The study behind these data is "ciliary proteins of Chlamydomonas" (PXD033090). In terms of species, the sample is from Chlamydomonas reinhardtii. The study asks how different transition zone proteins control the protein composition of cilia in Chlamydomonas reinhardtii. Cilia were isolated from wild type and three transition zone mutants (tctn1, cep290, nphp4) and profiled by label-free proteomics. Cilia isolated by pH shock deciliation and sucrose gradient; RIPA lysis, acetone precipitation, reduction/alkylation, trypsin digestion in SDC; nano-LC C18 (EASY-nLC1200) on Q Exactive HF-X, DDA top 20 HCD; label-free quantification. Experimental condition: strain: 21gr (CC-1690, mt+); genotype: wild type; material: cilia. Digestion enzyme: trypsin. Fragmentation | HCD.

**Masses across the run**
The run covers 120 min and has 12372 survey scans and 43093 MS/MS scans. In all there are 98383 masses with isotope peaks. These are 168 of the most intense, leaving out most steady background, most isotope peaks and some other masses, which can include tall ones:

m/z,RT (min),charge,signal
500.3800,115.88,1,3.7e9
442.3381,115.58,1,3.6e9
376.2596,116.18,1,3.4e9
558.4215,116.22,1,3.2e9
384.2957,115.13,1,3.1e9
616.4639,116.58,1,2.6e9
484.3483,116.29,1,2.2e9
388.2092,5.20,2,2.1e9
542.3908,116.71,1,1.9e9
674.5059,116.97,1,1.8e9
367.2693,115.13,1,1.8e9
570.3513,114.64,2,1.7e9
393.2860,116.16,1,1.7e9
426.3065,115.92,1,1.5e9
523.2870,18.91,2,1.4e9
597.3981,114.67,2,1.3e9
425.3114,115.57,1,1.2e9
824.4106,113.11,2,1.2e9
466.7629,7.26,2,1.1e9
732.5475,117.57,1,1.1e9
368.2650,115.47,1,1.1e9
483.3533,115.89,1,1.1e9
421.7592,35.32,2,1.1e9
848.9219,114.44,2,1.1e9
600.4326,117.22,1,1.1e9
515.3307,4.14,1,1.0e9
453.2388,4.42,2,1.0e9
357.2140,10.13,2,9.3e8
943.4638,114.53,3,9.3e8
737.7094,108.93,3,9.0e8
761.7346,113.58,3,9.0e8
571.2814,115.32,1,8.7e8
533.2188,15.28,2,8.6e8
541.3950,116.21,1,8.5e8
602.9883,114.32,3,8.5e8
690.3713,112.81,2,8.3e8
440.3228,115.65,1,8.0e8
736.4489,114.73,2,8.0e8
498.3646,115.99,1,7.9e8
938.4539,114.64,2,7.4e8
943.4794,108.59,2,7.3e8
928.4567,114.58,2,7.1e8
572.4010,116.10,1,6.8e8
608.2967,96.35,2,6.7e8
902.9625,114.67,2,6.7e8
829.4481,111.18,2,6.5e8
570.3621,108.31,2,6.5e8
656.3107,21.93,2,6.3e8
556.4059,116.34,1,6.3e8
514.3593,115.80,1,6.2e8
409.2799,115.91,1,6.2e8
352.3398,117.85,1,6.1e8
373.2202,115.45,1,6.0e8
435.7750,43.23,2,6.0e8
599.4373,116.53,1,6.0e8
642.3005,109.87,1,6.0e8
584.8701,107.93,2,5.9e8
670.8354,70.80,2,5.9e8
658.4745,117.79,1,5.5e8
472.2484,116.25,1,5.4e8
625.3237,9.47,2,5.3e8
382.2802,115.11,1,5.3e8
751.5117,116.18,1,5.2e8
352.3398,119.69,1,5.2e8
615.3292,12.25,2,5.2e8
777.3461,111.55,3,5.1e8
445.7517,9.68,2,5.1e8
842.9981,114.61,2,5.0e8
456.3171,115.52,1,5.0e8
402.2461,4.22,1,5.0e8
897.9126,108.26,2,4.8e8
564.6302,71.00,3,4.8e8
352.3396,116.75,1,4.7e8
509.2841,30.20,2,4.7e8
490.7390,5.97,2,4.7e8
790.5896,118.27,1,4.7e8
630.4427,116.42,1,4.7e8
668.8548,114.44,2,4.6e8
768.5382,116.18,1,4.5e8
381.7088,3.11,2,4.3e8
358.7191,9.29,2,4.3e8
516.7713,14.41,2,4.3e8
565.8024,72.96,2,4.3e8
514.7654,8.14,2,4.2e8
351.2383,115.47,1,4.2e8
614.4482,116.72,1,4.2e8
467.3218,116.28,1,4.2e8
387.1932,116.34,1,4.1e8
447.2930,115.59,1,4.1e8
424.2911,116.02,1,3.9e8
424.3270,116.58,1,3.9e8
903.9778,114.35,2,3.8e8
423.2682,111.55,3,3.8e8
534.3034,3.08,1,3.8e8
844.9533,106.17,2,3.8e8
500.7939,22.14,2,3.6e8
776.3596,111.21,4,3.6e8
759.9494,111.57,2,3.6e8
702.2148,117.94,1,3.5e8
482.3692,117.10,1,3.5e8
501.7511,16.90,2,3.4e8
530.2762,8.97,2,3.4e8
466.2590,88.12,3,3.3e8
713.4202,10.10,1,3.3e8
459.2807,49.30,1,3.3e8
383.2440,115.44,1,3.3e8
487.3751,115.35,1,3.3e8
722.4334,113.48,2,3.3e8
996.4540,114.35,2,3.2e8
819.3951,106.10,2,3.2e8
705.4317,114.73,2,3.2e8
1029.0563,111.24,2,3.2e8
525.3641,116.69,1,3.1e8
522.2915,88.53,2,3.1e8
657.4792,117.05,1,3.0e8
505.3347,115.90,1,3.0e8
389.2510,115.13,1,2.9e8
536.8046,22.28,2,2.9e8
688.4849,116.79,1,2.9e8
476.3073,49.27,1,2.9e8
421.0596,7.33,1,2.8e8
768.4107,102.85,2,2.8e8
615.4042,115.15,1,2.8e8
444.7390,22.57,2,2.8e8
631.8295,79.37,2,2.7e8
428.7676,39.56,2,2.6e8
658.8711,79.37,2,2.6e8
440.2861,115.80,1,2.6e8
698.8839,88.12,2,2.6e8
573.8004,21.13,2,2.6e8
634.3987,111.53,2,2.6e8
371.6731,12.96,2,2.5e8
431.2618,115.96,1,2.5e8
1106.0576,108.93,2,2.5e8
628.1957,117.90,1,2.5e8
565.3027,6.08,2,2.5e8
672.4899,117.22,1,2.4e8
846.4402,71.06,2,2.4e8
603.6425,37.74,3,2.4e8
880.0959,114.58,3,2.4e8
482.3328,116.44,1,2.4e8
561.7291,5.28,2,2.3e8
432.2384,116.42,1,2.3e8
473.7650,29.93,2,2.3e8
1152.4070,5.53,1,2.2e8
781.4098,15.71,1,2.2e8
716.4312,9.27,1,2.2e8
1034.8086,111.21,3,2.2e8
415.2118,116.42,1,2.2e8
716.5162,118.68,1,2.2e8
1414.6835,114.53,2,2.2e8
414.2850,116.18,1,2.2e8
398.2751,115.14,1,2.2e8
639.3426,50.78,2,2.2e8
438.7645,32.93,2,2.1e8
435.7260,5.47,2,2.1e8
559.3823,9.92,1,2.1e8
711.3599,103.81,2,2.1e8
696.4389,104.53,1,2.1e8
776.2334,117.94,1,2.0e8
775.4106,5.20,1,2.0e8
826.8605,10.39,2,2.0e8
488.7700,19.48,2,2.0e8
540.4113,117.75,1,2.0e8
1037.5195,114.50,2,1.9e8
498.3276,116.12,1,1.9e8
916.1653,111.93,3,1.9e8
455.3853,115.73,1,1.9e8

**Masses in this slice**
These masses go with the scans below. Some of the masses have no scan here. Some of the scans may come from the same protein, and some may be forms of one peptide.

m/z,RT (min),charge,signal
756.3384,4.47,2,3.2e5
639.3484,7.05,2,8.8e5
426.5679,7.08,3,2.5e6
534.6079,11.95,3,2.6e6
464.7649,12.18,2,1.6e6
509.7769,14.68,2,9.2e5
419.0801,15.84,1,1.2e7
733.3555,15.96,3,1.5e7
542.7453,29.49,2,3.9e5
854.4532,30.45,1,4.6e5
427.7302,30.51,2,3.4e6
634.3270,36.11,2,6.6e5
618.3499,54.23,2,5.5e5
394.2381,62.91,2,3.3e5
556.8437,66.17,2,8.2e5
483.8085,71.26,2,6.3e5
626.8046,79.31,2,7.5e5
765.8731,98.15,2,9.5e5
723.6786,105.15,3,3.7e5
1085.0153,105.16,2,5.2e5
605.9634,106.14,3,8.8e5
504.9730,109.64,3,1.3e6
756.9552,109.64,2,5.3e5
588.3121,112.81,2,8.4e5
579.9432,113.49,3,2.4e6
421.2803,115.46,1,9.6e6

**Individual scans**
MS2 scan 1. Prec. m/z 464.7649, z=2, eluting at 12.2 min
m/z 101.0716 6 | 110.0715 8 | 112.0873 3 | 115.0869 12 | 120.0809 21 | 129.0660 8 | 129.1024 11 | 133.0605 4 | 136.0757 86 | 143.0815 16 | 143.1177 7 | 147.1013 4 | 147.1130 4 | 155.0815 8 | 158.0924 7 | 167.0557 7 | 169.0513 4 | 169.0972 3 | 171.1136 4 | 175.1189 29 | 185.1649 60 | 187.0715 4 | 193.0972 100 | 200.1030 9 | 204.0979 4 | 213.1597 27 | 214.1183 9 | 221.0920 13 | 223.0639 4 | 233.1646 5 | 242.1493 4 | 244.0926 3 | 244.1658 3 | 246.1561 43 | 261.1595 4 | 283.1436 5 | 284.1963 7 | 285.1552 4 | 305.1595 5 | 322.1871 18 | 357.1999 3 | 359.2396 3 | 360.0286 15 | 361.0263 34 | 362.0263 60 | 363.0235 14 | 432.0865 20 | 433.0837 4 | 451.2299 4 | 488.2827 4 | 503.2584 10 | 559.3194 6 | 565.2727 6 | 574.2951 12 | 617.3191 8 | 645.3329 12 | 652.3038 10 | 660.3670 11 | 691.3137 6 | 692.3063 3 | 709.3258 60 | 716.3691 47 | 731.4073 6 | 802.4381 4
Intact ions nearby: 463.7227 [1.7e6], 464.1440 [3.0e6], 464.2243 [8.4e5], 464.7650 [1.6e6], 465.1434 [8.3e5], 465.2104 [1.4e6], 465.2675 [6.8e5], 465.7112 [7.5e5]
Peptide matches: {"LVAAAAADAR": "near certain"}
Source protein: Uncharacterized protein (CHLRE_03g202001v5, A0A2K3DZM3)
Assigned peaks:
y1: 175.1189
y2: 246.1561
y5: 503.2584
y6: 574.2951
y7: 645.3329
y8: 716.3691
b2: 213.1597
b3: 284.1963
y1-NH3: 158.0924
a2: 185.1649
int(AAA): 214.1183
int(VAA): 242.1493
int(AAAA): 285.1552
Imm-R-NH3: 112.0873
Another precursor seems to contribute: GYGSNEFR, charge 2, m/z 465.21; its peaks: b2 221.0920, y2 322.1871, y3 451.2299, y4 565.2727, y5 652.3038, y6 709.3258

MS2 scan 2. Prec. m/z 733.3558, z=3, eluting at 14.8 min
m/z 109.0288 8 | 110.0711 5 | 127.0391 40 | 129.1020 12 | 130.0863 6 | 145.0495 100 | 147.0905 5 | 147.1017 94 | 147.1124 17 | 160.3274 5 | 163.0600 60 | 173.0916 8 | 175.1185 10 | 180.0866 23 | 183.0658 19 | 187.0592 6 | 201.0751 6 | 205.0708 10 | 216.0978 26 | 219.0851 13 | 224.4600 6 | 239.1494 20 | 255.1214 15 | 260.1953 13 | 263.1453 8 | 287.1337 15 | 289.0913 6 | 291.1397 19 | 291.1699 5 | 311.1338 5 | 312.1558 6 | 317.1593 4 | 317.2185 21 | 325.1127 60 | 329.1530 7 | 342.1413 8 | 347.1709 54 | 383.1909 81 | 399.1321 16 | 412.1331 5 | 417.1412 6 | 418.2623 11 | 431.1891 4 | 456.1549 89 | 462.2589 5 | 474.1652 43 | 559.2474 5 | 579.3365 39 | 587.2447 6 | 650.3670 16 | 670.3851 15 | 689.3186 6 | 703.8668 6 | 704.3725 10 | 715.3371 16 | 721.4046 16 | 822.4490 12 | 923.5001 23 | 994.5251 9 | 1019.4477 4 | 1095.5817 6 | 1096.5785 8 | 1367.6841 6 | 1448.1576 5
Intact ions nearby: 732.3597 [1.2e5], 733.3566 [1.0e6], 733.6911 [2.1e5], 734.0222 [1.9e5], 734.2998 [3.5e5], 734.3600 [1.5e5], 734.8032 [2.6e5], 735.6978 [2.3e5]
Peptide matches: {"TNASGQNSASGGATATTAAPGHLR": "near certain"}
Source protein: Uncharacterized protein (CHLRE_03g202001v5, A0A2K3DZM3)
Assigned peaks:
y1: 175.1185
y5: 579.3365
y6: 650.3670
y7: 721.4046
y8: 822.4490
y9: 923.5001
y9++: 462.2589
y10: 994.5251
y11: 1095.5817
y15: 1367.6841
b2: 216.0978
b3: 287.1337
b5: 431.1891
b6: 559.2474
y7-NH3: 704.3725
Imm-H: 110.0711

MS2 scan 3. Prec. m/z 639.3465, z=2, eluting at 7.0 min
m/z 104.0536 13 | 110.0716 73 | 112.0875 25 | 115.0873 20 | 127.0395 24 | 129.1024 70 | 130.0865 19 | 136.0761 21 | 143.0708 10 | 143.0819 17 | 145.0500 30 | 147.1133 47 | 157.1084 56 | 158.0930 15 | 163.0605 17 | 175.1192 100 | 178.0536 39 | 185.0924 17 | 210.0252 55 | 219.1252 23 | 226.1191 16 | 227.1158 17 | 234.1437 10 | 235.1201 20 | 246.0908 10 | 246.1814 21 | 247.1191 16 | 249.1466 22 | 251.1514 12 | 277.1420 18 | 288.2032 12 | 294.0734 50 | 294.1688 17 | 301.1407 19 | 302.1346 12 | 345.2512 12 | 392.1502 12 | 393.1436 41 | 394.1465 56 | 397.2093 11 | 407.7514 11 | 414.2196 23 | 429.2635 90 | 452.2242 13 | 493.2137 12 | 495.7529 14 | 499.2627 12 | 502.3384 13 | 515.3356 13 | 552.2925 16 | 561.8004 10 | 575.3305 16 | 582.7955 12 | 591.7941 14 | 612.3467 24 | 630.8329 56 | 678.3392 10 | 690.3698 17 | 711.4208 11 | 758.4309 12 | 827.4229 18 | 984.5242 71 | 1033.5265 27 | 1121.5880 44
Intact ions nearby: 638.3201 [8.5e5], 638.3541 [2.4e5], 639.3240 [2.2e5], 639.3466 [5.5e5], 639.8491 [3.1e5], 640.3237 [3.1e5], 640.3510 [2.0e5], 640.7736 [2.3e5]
Peptide matches: {"RHPEAVHYLR": "near certain"}
Source protein: Tetratricopeptide repeat protein 29 (p44, A9ZPM1)
Assigned peaks:
y1: 175.1192
y2: 288.2032
y6: 758.4309
y8: 984.5242
y9: 1121.5880
b2: 294.1688
b6: 690.3698
b7: 827.4229
b7++: 414.2196
b8++: 495.7529
b9++: 552.2925
y1-H2O: 157.1084
y1-NH3: 158.0930
b2-NH3: 277.1420
precursor-NH3++: 630.8329
int(PEAV): 397.2093
Imm-H: 110.0716
Imm-R-NH3: 112.0875
Imm-Y: 136.0761

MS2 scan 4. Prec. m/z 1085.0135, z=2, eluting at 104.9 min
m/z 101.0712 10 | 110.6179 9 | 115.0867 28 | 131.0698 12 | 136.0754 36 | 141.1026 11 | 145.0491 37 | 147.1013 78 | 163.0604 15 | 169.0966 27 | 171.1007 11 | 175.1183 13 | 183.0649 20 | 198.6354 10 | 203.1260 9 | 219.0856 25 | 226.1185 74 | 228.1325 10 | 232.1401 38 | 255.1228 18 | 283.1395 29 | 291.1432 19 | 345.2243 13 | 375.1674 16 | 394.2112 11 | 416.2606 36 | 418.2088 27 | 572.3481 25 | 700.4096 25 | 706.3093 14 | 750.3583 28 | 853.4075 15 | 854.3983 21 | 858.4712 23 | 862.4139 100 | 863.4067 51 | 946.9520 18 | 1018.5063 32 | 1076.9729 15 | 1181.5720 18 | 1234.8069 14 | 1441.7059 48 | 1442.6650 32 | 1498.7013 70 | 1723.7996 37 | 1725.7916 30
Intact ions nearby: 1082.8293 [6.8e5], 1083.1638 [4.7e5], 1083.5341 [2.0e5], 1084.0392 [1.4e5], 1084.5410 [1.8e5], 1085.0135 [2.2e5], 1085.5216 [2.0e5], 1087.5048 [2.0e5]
Peptide matches: {"GGYPAPQGPYYC(cam)SAGAGVAIGR": "near certain"}
Source protein: Glutamine synthetase cytosolic isozyme (GLN1, Q42688)
Assigned peaks:
y1: 175.1183
y2: 232.1401
y3: 345.2243
y4: 416.2606
y6: 572.3481
y8: 700.4096
y10: 858.4712
y11: 1018.5063
y12: 1181.5720
y15: 1498.7013
y17++: 862.4139
b4: 375.1674
y17-H2O++: 853.4075
int(PA-CO): 141.1026
int(PA): 169.0966
int(PQ): 226.1185
int(AGV): 228.1325
int(PQG): 283.1395
Imm-Q: 101.0712
Imm-Y: 136.0754

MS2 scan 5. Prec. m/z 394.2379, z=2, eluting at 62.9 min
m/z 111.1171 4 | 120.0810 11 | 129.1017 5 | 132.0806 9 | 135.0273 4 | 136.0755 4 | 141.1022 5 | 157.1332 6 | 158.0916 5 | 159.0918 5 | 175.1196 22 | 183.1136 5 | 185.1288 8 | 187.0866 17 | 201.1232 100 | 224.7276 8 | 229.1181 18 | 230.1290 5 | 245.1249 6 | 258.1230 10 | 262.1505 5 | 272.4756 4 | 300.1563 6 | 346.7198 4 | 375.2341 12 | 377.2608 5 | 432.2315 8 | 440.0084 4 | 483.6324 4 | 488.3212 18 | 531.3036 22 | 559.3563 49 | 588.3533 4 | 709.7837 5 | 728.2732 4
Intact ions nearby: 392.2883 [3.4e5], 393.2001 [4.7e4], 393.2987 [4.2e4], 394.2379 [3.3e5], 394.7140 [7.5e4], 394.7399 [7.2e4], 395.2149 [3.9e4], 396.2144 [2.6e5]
Peptide matches: {"DLALLSR": "near certain"}
Source protein: Uncharacterized protein (CHLRE_12g486650v5, A0A2K3D2F4)
Assigned peaks:
y1: 175.1196
y2: 262.1505
y3: 375.2341
y4: 488.3212
y5: 559.3563
b2: 229.1181
b3: 300.1563
y1-NH3: 158.0916
y2-NH3: 245.1249
a2: 201.1232
int(LA-CO): 157.1332
int(LA): 185.1288

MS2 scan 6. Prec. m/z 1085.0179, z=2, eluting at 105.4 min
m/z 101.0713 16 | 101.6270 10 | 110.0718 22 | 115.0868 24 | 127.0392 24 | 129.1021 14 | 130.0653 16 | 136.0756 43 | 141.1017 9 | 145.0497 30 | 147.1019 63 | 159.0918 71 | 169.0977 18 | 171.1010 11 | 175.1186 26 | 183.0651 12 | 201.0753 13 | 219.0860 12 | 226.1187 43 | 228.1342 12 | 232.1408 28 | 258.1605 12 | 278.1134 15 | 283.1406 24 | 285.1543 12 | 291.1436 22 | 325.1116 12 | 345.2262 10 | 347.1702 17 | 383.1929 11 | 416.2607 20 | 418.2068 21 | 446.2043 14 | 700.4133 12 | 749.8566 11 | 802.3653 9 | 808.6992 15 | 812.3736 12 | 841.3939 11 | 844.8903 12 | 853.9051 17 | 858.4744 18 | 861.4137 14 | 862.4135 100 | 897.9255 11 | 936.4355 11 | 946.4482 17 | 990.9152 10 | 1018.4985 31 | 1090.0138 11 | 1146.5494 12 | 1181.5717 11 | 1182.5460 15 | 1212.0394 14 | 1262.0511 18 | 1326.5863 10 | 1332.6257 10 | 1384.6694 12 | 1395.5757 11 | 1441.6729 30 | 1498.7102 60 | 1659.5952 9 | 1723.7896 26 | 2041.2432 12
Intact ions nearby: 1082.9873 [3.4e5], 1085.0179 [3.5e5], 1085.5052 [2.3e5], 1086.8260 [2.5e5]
The same precursor as scan 4. Recurring here: scan 4's y3, y4, y8, y10, y11, y12, y15 and y17++.
Peptide matches: {"GGYPAPQGPYYC(cam)SAGAGVAIGR": "near certain"}
Source protein: Glutamine synthetase cytosolic isozyme (GLN1, Q42688)
Assigned peaks:
y1: 175.1186
y2: 232.1408
y3: 345.2262
y4: 416.2607
y8: 700.4133
y10: 858.4744
y11: 1018.4985
y12: 1181.5717
y14: 1441.6729
y15: 1498.7102
y15++: 749.8566
y17: 1723.7896
y17++: 862.4135
y18++: 897.9255
y19++: 946.4482
b3: 278.1134
b5: 446.2043
y17-NH3++: 853.9051
a5: 418.2068
int(AGV): 228.1342
int(PQG): 283.1406
int(GAGV): 285.1543
Imm-Q: 101.0713
Imm-Y: 136.0756

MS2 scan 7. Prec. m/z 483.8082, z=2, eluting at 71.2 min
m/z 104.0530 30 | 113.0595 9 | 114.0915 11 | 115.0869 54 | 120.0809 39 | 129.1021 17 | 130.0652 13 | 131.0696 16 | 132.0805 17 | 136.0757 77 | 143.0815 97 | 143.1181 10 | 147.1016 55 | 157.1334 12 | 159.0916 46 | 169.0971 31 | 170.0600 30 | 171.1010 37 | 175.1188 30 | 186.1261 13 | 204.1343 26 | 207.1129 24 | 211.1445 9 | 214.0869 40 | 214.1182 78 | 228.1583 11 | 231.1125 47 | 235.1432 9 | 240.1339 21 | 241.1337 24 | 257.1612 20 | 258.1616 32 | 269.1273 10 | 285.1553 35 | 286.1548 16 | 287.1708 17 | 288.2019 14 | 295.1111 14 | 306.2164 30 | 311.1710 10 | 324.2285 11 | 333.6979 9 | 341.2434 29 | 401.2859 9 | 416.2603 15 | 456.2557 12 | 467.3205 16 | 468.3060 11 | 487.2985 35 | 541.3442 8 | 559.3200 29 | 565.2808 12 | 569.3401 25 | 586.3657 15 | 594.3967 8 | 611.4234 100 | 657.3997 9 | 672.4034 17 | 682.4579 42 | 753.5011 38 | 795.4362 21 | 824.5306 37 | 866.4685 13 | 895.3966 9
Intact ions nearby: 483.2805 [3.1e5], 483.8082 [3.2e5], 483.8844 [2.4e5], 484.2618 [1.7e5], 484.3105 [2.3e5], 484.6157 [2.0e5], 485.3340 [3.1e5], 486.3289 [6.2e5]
Peptide matches: {"AAAAAPLLLR": "near certain"}
Source protein: Uncharacterized protein (CHLRE_03g202001v5, A0A2K3DZM3)
Assigned peaks:
y1: 175.1188
y2: 288.2019
y3: 401.2859
y5: 611.4234
y5++: 306.2164
y6: 682.4579
y7: 753.5011
y8: 824.5306
b2: 143.0815
b3: 214.1182
b4: 285.1553
y5-NH3: 594.3967
a2: 115.0869
a3: 186.1261
a4: 257.1612
int(AAP): 240.1339
int(AAAP): 311.1710
int(PLL): 324.2285

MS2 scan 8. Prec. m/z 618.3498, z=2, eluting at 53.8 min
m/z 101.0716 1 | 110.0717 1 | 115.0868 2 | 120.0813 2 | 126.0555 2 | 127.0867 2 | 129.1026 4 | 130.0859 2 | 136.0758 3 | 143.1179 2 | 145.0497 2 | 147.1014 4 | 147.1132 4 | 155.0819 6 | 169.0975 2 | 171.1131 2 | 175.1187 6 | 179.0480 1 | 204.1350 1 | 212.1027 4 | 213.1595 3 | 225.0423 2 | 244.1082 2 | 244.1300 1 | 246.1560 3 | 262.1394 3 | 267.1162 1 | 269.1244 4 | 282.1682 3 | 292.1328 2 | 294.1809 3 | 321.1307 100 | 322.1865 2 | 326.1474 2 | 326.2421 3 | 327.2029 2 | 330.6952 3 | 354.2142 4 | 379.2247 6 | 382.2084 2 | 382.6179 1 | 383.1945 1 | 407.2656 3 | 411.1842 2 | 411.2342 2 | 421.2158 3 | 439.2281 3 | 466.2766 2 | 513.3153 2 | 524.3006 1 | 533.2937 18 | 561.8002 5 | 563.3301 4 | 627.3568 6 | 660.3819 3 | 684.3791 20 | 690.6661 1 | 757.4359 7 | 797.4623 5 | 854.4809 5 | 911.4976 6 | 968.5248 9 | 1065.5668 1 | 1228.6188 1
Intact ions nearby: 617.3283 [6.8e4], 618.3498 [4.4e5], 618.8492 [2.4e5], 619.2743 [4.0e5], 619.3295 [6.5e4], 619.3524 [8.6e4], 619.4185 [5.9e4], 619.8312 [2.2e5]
Peptide matches: {"LGPGGGLGGGPAVAR": "near certain"}
Source protein: Uncharacterized protein (CHLRE_03g202001v5, A0A2K3DZM3)
Assigned peaks:
y1: 175.1187
y2: 246.1560
y5: 513.3153
y7: 627.3568
y8: 684.3791
y9: 797.4623
y10: 854.4809
y11: 911.4976
y12: 968.5248
y13: 1065.5668
y13++: 533.2937
y14++: 561.8002
b2: 171.1131
b5: 382.2084
b6: 439.2281
b6-H2O: 421.2158
a2: 143.1179
a5: 354.2142
a6: 411.2342
int(GPG): 212.1027
int(GPGG): 269.1244

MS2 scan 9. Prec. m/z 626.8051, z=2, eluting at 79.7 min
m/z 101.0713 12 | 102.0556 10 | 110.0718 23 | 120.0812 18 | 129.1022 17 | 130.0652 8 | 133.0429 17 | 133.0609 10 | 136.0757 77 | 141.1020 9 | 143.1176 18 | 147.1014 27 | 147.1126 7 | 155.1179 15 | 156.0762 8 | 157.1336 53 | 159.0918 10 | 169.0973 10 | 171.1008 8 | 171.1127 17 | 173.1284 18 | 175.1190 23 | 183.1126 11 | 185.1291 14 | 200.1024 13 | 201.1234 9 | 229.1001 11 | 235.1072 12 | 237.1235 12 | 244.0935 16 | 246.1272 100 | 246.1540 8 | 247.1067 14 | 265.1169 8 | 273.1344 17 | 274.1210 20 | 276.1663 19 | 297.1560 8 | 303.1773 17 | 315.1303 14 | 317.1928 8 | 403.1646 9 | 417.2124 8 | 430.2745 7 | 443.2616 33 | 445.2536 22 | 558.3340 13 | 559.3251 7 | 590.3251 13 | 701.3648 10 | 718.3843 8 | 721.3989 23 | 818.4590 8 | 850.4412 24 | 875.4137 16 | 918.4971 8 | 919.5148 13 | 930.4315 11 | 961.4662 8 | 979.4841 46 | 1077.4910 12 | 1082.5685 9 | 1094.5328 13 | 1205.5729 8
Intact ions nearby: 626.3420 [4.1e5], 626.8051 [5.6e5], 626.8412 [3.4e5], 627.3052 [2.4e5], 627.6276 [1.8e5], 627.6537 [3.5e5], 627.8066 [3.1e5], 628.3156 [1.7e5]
Peptide matches: {"C(cam)LEEYLQAAR": "near certain"}
Source protein: Tetratricopeptide repeat protein 29 (p44, A9ZPM1)
Assigned peaks:
y1: 175.1190
y2: 246.1540
y3: 317.1928
y4: 445.2536
y5: 558.3340
y6: 721.3989
y7: 850.4412
y8: 979.4841
b2: 274.1210
b3: 403.1646
y7-NH3++: 417.2124
y8-H2O: 961.4662
a1: 133.0429
a2: 246.1272
Imm-Q: 101.0713
Imm-E: 102.0556
Imm-Y: 136.0757

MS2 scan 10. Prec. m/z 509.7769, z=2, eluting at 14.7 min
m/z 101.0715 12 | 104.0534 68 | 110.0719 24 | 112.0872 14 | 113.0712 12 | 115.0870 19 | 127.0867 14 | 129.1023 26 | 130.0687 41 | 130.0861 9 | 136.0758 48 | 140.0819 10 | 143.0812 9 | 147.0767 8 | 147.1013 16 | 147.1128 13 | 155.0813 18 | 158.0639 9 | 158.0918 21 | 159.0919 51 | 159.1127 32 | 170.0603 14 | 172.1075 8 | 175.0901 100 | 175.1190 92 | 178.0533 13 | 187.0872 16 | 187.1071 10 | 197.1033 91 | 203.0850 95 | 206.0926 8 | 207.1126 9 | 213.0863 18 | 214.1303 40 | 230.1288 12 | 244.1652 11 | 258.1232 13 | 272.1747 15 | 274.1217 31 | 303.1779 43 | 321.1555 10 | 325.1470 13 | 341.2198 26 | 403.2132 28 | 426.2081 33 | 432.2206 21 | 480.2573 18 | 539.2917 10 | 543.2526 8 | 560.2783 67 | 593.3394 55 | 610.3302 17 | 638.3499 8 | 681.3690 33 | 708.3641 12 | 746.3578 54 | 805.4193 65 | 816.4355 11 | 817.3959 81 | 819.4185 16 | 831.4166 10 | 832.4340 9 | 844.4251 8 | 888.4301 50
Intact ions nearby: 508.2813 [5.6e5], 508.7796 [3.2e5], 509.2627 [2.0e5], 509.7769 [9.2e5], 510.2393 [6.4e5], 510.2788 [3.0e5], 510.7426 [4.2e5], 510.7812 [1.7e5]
Peptide matches: {"GRPDLAAYR": "near certain"}
Source protein: Uncharacterized protein (CHLRE_03g202001v5, A0A2K3DZM3)
Assigned peaks:
y1: 175.1190
y4: 480.2573
y5: 593.3394
y6: 708.3641
y7: 805.4193
y7++: 403.2132
b2: 214.1303
b4: 426.2081
b5: 539.2917
b6: 610.3302
b7: 681.3690
b8: 844.4251
y1-NH3: 158.0918
y2-NH3: 321.1555
b2-NH3: 197.1033
a8: 816.4355
Imm-R-NH3: 112.0872
Imm-Y: 136.0758
Another precursor seems to contribute: MAAWQEQR, charge 2, m/z 510.24; its peaks: b2 203.0850, b3 274.1217, y2 303.1779, y3 432.2206, y4 560.2783, y5 746.3578, y6 817.3959, y7 888.4301

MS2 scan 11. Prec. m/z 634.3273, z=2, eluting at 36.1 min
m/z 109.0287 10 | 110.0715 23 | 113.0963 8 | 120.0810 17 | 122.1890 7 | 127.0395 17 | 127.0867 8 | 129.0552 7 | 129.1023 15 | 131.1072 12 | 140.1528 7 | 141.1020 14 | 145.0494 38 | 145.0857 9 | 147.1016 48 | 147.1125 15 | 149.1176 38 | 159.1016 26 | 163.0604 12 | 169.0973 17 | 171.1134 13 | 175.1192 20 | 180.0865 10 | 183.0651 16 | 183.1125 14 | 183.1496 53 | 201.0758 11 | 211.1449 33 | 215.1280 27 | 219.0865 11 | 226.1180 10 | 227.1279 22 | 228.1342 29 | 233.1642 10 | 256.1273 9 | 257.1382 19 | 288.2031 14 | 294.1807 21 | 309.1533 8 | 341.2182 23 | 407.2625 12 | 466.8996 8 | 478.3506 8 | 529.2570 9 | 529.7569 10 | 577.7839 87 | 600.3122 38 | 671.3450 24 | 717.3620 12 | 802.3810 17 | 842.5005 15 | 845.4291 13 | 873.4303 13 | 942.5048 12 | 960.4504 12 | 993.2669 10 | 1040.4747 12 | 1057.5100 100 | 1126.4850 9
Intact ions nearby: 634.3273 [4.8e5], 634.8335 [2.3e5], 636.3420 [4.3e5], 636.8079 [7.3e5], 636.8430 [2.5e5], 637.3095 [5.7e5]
Peptide matches: {"LPPSAMAPSPSGR": "near certain"}
Source protein: Uncharacterized protein (CHLRE_03g202001v5, A0A2K3DZM3)
Assigned peaks:
y1: 175.1192
y6: 600.3122
y7: 671.3450
y8: 802.3810
y9: 873.4303
y10: 960.4504
y11: 1057.5100
y11++: 529.2570
y12++: 577.7839
b2: 211.1449
y11-NH3: 1040.4747
a2: 183.1496
int(PSA): 256.1273
y11++ iso1: 529.7569

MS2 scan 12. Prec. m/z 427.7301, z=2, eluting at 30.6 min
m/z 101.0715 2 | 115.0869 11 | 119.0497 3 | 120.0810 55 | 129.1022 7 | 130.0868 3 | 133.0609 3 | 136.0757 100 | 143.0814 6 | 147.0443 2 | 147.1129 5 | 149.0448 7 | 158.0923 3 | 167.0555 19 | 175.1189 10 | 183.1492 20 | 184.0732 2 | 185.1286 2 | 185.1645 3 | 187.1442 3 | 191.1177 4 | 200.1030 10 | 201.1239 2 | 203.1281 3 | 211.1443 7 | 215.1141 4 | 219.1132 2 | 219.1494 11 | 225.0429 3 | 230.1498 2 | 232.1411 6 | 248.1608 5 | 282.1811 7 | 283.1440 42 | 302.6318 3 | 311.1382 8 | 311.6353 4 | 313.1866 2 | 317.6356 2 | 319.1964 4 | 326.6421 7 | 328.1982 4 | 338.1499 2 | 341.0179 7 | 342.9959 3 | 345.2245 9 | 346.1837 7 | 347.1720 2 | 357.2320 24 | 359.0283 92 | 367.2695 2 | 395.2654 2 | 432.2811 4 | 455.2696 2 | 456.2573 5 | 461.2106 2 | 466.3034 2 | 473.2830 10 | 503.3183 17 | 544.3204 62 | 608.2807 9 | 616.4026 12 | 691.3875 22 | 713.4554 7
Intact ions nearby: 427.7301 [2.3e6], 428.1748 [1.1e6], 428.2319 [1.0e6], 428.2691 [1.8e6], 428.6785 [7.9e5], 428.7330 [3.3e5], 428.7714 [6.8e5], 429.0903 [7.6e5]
Peptide matches: {"YFAQIGR": "very likely"}
Source protein: Tetratricopeptide repeat protein 29 (p44, A9ZPM1)
Assigned peaks:
y1: 175.1189
y2: 232.1411
y3: 345.2245
y4: 473.2830
y5: 544.3204
y6: 691.3875
b2: 311.1382
y1-NH3: 158.0923
y2-NH3: 215.1141
y3-NH3: 328.1982
y4-H2O: 455.2696
y4-NH3: 456.2573
a2: 283.1440
int(FA-CO): 191.1177
int(AQ): 200.1030
int(FA): 219.1132
int(AQI): 313.1866
int(FAQ): 347.1720
Imm-Q: 101.0715
Imm-F: 120.0810
Imm-Y: 136.0757
Another precursor seems to contribute: AAPLALATK, charge 2, m/z 428.27; its peaks: b2 143.0814, y1 147.1129, y2 248.1608, y3 319.1964, y4 432.2811, y5 503.3183, y6 616.4026, y7 713.4554

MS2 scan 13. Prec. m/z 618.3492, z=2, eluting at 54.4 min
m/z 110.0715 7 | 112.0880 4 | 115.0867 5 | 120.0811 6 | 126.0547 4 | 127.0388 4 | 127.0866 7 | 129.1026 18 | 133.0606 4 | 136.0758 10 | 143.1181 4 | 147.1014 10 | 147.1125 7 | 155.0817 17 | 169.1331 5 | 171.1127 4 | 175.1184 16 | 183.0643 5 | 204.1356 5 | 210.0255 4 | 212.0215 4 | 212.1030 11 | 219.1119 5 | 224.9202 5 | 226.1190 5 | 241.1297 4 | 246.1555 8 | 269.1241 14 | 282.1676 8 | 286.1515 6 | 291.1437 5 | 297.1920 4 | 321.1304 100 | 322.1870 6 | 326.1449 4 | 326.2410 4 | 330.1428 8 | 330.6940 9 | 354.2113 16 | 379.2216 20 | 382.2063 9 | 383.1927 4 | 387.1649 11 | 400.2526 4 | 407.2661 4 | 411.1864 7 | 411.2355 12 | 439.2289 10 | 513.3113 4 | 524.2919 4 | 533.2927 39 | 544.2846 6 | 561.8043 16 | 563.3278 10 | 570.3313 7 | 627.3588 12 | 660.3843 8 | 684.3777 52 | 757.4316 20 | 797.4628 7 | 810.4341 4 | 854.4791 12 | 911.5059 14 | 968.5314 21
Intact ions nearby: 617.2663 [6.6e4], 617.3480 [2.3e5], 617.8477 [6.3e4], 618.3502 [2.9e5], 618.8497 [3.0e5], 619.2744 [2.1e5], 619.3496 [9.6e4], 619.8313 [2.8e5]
Same precursor as scan 8. The peaks in common include scan 8's y7, y8, y9, y10, y11, y12, y13++ and y14++.
Peptide matches: {"LGPGGGLGGGPAVAR": "near certain"}
Source protein: Uncharacterized protein (CHLRE_03g202001v5, A0A2K3DZM3)
Assigned peaks:
y1: 175.1184
y2: 246.1555
y5: 513.3113
y6: 570.3313
y7: 627.3588
y8: 684.3777
y9: 797.4628
y10: 854.4791
y11: 911.5059
y12: 968.5314
y13++: 533.2927
y14++: 561.8043
b2: 171.1127
b5: 382.2063
b6: 439.2289
a2: 143.1181
a5: 354.2113
a6: 411.2355
int(GPG): 212.1030
int(GPA): 226.1190
int(GPGG): 269.1241
Imm-R-NH3: 112.0880

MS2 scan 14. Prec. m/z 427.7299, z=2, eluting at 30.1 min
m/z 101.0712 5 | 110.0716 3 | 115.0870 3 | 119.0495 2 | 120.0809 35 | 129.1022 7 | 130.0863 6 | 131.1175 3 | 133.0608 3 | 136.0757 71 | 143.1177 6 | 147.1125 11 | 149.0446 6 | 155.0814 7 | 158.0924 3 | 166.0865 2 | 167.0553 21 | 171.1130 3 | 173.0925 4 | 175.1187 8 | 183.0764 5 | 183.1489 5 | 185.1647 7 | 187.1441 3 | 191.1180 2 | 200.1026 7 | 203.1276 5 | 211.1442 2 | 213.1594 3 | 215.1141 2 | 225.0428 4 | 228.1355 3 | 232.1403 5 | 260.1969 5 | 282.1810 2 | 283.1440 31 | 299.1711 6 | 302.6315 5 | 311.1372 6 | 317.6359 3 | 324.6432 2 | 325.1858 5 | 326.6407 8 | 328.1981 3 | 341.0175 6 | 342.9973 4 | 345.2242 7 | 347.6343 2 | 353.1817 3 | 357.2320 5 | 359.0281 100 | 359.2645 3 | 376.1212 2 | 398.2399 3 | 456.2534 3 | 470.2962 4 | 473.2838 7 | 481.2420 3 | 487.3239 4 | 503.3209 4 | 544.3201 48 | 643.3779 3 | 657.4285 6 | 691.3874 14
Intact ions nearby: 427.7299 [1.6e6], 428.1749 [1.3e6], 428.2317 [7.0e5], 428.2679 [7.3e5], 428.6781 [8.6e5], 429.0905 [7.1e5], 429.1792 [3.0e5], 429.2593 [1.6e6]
Same precursor as scan 12. The peaks in common include that scan's b2, y1, y2, y3, y4, y5 and y6.
Peptide matches: {"YFAQIGR": "near certain"}
Source protein: Tetratricopeptide repeat protein 29 (p44, A9ZPM1)
Assigned peaks:
y1: 175.1187
y2: 232.1403
y3: 345.2242
y4: 473.2838
y5: 544.3201
y6: 691.3874
b2: 311.1372
y1-NH3: 158.0924
y2-NH3: 215.1141
y3-NH3: 328.1981
y4-NH3: 456.2534
a2: 283.1440
int(IG-CO): 143.1177
int(IG): 171.1130
int(AQ): 200.1026
int(QIG): 299.1711
Imm-Q: 101.0712
Imm-F: 120.0809
Imm-Y: 136.0757

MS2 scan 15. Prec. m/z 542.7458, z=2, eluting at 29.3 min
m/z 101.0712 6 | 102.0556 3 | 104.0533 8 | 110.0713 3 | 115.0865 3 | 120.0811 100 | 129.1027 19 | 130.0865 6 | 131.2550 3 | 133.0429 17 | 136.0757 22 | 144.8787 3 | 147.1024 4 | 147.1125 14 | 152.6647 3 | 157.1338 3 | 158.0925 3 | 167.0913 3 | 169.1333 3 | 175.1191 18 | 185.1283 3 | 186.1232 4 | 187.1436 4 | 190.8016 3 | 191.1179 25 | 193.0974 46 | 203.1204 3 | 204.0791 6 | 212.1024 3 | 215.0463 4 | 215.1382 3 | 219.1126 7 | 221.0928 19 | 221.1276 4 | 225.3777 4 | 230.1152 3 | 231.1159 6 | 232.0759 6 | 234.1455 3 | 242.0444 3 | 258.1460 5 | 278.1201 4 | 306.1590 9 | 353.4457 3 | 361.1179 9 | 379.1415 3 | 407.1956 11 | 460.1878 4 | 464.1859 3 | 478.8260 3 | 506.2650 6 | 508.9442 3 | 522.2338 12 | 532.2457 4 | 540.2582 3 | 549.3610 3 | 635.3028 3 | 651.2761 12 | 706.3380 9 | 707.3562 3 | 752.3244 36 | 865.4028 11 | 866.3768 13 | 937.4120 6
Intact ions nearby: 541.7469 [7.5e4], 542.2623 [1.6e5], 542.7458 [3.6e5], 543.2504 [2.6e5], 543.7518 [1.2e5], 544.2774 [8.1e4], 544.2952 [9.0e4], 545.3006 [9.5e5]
Peptide matches: {"FAC(cam)AEVMEK": "near certain"}
Source protein: Glutamine synthetase cytosolic isozyme (GLN1, Q42688)
Assigned peaks:
y1: 147.1125
y3: 407.1956
y4: 506.2650
y5: 635.3028
y6: 706.3380
y7: 866.3768
y8: 937.4120
b2: 219.1126
b3: 379.1415
y1-H2O: 129.1027
y1-NH3: 130.0865
y2-H2O: 258.1460
a2: 191.1179
int(C(cam)AE): 361.1179
int(C(cam)AEV): 460.1878
Imm-E: 102.0556
Imm-M: 104.0533
Imm-F: 120.0811
Imm-C(cam): 133.0429

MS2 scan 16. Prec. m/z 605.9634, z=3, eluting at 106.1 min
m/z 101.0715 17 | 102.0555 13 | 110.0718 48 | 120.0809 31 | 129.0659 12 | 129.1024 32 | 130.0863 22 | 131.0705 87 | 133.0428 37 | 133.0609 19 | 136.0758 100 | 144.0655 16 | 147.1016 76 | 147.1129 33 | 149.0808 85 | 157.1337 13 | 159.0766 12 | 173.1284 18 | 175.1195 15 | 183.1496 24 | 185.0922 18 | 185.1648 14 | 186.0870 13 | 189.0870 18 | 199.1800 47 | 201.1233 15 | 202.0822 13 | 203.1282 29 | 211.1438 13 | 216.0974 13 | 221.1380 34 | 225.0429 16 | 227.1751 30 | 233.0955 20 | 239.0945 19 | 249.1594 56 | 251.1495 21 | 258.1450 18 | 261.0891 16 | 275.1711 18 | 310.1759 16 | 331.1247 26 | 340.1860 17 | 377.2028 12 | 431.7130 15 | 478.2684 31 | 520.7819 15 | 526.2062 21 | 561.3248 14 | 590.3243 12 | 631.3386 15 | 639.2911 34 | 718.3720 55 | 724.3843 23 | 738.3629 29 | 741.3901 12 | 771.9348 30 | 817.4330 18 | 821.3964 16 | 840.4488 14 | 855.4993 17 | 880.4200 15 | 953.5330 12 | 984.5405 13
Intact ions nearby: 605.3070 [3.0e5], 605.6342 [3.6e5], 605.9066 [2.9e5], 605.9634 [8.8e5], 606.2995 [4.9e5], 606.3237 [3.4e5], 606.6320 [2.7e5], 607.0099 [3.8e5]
Peptide matches: {"DC(cam)IHLVTC(cam)VSNELQK": "near certain"}
Source protein: Uncharacterized protein (CHLRE_12g486650v5, A0A2K3D2F4)
Assigned peaks:
y1: 147.1129
y2: 275.1711
y5: 631.3386
y6: 718.3720
y7: 817.4330
b4: 526.2062
b5: 639.2911
b6: 738.3629
y1-H2O: 129.1024
y1-NH3: 130.0863
y2-NH3: 258.1450
b7-H2O: 821.3964
int(SNE): 331.1247
Imm-Q: 101.0715
Imm-E: 102.0555
Imm-H: 110.0718
Imm-C(cam): 133.0428

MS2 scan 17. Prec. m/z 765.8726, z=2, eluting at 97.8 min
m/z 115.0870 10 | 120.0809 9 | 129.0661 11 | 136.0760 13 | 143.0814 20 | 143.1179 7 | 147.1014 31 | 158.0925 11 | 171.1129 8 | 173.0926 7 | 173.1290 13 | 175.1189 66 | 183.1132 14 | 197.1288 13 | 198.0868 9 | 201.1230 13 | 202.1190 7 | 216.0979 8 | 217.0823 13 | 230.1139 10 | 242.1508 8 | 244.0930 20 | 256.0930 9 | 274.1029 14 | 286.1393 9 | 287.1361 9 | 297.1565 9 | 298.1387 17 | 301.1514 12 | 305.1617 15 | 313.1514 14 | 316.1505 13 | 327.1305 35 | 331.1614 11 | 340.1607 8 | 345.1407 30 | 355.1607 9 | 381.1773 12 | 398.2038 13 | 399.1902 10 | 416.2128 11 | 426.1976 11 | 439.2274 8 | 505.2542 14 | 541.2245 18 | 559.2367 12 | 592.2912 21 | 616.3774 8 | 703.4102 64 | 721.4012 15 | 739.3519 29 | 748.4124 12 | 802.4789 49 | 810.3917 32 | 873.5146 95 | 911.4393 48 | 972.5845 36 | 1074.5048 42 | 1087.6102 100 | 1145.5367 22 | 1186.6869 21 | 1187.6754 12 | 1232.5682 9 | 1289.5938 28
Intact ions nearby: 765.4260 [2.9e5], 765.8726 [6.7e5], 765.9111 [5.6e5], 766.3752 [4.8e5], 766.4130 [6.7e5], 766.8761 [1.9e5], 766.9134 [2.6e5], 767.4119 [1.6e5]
Peptide matches: {"AAVGSAYTAFSGC(cam)LR": "near certain"}
Source protein: Tetratricopeptide repeat protein 29 (p44, A9ZPM1)
Assigned peaks:
y1: 175.1189
y4: 505.2542
y5: 592.2912
y6: 739.3519
y7: 810.3917
y8: 911.4393
y9: 1074.5048
y10: 1145.5367
y11: 1232.5682
y12: 1289.5938
b2: 143.0814
b3: 242.1508
y1-NH3: 158.0925
b6-H2O: 439.2274
a2: 115.0870
int(GSA-H2O): 198.0868
int(GSA): 216.0979
Imm-F: 120.0809
Imm-Y: 136.0760

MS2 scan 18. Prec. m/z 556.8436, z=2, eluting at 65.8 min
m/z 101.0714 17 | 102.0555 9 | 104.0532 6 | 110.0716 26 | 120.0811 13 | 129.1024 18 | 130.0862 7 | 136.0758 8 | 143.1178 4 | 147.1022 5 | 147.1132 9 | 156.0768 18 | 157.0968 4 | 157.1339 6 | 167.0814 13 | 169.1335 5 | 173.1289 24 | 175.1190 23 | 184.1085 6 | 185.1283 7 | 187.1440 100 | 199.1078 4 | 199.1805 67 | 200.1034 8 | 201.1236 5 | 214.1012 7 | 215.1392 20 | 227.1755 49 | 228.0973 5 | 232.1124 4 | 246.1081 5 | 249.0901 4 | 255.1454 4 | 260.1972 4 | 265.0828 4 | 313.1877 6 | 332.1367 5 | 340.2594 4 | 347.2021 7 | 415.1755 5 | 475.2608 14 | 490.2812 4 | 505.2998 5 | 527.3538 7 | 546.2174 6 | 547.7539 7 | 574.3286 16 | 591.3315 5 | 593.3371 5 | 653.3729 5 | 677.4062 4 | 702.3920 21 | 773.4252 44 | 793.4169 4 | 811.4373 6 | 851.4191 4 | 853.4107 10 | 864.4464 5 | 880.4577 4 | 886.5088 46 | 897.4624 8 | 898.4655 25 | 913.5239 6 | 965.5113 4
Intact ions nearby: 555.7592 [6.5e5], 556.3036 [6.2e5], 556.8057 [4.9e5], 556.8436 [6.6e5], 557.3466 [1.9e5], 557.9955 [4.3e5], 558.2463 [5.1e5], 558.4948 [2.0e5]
Peptide matches: {"LLLAQVQATR": "near certain"}
Source protein: Uncharacterized protein (CHLRE_12g486650v5, A0A2K3D2F4)
Assigned peaks:
y1: 175.1190
y3: 347.2021
y4: 475.2608
y5: 574.3286
y6: 702.3920
y7: 773.4252
y8: 886.5088
b2: 227.1755
b3: 340.2594
a2: 199.1805
int(LAQ): 313.1877
Imm-Q: 101.0714

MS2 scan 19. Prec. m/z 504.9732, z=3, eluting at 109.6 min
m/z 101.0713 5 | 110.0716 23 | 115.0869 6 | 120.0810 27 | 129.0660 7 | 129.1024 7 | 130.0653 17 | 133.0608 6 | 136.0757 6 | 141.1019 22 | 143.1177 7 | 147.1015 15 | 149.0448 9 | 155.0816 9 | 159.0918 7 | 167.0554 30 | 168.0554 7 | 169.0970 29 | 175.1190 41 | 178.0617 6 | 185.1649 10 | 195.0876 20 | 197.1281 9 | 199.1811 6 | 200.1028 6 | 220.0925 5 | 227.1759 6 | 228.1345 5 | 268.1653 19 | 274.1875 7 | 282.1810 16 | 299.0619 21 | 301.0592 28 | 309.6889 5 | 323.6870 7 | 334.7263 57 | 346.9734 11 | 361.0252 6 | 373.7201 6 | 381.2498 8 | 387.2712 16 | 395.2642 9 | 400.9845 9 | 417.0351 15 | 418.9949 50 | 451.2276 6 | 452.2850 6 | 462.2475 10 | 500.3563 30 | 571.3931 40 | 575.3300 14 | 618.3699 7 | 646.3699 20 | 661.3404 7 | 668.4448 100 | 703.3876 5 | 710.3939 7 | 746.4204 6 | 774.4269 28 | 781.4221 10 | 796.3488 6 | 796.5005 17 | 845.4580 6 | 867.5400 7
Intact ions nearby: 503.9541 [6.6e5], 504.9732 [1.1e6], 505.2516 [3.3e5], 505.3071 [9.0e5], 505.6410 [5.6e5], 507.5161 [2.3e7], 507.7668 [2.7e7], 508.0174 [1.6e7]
Peptide matches: {"GHPGLLAAGAPALLVR": "near certain"}
Source protein: Uncharacterized protein (CHLRE_03g202001v5, A0A2K3DZM3)
Assigned peaks:
y1: 175.1190
y2: 274.1875
y3: 387.2712
y4: 500.3563
y5: 571.3931
y6: 668.4448
y6++: 334.7263
y8: 796.5005
y9: 867.5400
b2: 195.0876
b5: 462.2475
b6: 575.3300
b7: 646.3699
b7++: 323.6870
b9: 774.4269
b10: 845.4580
a7: 618.3699
int(AG-CO): 101.0713
int(AG): 129.0660
int(AP-CO): 141.1019
int(PG): 155.0816
int(AP): 169.0970
int(LL-CO): 199.1811
int(AAG): 200.1028
int(LL): 227.1759
int(PGL): 268.1653
int(PAL): 282.1810
int(PGLL): 381.2498
int(PALL): 395.2642
int(PGLLA): 452.2850
Imm-H: 110.0716

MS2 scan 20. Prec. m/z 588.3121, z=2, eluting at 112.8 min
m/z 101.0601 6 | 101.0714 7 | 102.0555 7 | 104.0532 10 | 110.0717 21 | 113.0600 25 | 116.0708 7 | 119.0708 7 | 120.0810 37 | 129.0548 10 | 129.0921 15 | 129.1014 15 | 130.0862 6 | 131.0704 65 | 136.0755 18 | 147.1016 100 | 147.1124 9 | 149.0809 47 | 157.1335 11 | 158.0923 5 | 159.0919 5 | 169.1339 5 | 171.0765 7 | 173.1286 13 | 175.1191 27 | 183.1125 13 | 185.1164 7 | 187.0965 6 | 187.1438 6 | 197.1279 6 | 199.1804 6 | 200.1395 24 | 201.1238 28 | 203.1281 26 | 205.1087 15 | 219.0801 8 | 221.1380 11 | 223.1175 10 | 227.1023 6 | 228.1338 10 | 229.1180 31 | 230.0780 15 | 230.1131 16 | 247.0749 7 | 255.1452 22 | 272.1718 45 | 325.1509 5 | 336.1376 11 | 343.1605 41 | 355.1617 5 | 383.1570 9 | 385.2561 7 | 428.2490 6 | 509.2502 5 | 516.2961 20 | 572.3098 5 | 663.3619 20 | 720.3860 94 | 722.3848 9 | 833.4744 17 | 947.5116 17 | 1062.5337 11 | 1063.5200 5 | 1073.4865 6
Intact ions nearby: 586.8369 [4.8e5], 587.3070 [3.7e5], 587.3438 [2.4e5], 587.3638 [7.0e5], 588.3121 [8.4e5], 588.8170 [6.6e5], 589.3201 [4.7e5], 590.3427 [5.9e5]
Peptide matches: {"LDNLGFMIPR": "very likely"}
Source protein: Uncharacterized protein (CHLRE_12g486650v5, A0A2K3D2F4)
Assigned peaks:
y1: 175.1191
y2: 272.1718
y3: 385.2561
y4: 516.2961
y5: 663.3619
y6: 720.3860
y7: 833.4744
y8: 947.5116
y9: 1062.5337
b2: 229.1180
b3: 343.1605
y1-NH3: 158.0923
y2-NH3: 255.1452
b3-H2O: 325.1509
a2: 201.1238
int(GFM): 336.1376
Imm-M: 104.0532
Imm-F: 120.0810

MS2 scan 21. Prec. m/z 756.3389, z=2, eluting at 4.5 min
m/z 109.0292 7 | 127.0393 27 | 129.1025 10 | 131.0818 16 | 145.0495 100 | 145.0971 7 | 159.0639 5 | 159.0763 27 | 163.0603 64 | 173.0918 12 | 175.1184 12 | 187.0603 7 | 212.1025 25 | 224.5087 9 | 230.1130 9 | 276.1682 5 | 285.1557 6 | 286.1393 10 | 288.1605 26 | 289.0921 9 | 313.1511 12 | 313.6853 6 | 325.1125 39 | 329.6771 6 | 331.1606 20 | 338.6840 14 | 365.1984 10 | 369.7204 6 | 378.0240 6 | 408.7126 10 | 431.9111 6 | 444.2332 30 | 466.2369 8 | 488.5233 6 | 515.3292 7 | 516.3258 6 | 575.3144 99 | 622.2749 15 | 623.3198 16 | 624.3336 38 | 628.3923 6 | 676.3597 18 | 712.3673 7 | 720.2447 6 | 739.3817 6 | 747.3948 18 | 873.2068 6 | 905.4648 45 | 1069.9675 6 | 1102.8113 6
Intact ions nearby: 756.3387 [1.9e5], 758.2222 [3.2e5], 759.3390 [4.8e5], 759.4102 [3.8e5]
Peptide matches: no confident match

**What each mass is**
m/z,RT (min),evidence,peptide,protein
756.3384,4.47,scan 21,not assigned,-
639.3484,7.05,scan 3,RHPEAVHYLR,p44
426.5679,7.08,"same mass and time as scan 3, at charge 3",RHPEAVHYLR,p44
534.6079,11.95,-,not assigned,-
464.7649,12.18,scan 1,LVAAAAADAR,Uncharacterized protein (A0A2K3DZM3)
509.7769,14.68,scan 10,GRPDLAAYR,Uncharacterized protein (A0A2K3DZM3)
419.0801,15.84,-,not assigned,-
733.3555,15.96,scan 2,TNASGQNSASGGATATTAAPGHLR,Uncharacterized protein (A0A2K3DZM3)
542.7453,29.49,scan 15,FAC(cam)AEVMEK,GLN1
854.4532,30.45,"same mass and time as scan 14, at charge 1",YFAQIGR,p44
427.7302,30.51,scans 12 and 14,YFAQIGR,p44
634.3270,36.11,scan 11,LPPSAMAPSPSGR,Uncharacterized protein (A0A2K3DZM3)
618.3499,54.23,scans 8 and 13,LGPGGGLGGGPAVAR,Uncharacterized protein (A0A2K3DZM3)
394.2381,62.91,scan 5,DLALLSR,Uncharacterized protein (A0A2K3D2F4)
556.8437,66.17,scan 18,LLLAQVQATR,Uncharacterized protein (A0A2K3D2F4)
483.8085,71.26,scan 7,AAAAAPLLLR,Uncharacterized protein (A0A2K3DZM3)
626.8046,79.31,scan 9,C(cam)LEEYLQAAR,p44
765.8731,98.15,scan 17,AAVGSAYTAFSGC(cam)LR,p44
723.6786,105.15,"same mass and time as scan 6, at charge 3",GGYPAPQGPYYC(cam)SAGAGVAIGR,GLN1
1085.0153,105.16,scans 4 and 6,GGYPAPQGPYYC(cam)SAGAGVAIGR,GLN1
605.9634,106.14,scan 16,DC(cam)IHLVTC(cam)VSNELQK,Uncharacterized protein (A0A2K3D2F4)
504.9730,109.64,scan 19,GHPGLLAAGAPALLVR,Uncharacterized protein (A0A2K3DZM3)
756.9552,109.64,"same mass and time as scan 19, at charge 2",GHPGLLAAGAPALLVR,Uncharacterized protein (A0A2K3DZM3)
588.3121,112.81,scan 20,LDNLGFMIPR,Uncharacterized protein (A0A2K3D2F4)
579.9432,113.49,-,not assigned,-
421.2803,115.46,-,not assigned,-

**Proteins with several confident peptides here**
- Scans 1, 2, 7, 8, 10, 11, 13 and 19: 7 peptides of Uncharacterized protein (CHLRE_03g202001v5, A0A2K3DZM3). These scans cover residues 128-140, 583-591, 809-824, 887-896, 1113-1151 and 1877-1886 of its 2754 residues.
- Scans 3, 9, 12, 14 and 17: 4 peptides of Tetratricopeptide repeat protein 29 (p44, A9ZPM1). These scans cover residues 144-150, 277-286, 299-313 and 324-333 of its 423 residues.
- Scans 4, 6 and 15: 2 peptides of Glutamine synthetase cytosolic isozyme (GLN1, Q42688). These scans cover residues 137-145 and 175-196 of its 382 residues.
- Scans 5, 16, 18 and 20: 4 peptides of Uncharacterized protein (CHLRE_12g486650v5, A0A2K3D2F4). These scans cover residues 212-221, 948-954, 1256-1270 and 1430-1439 of its 1565 residues.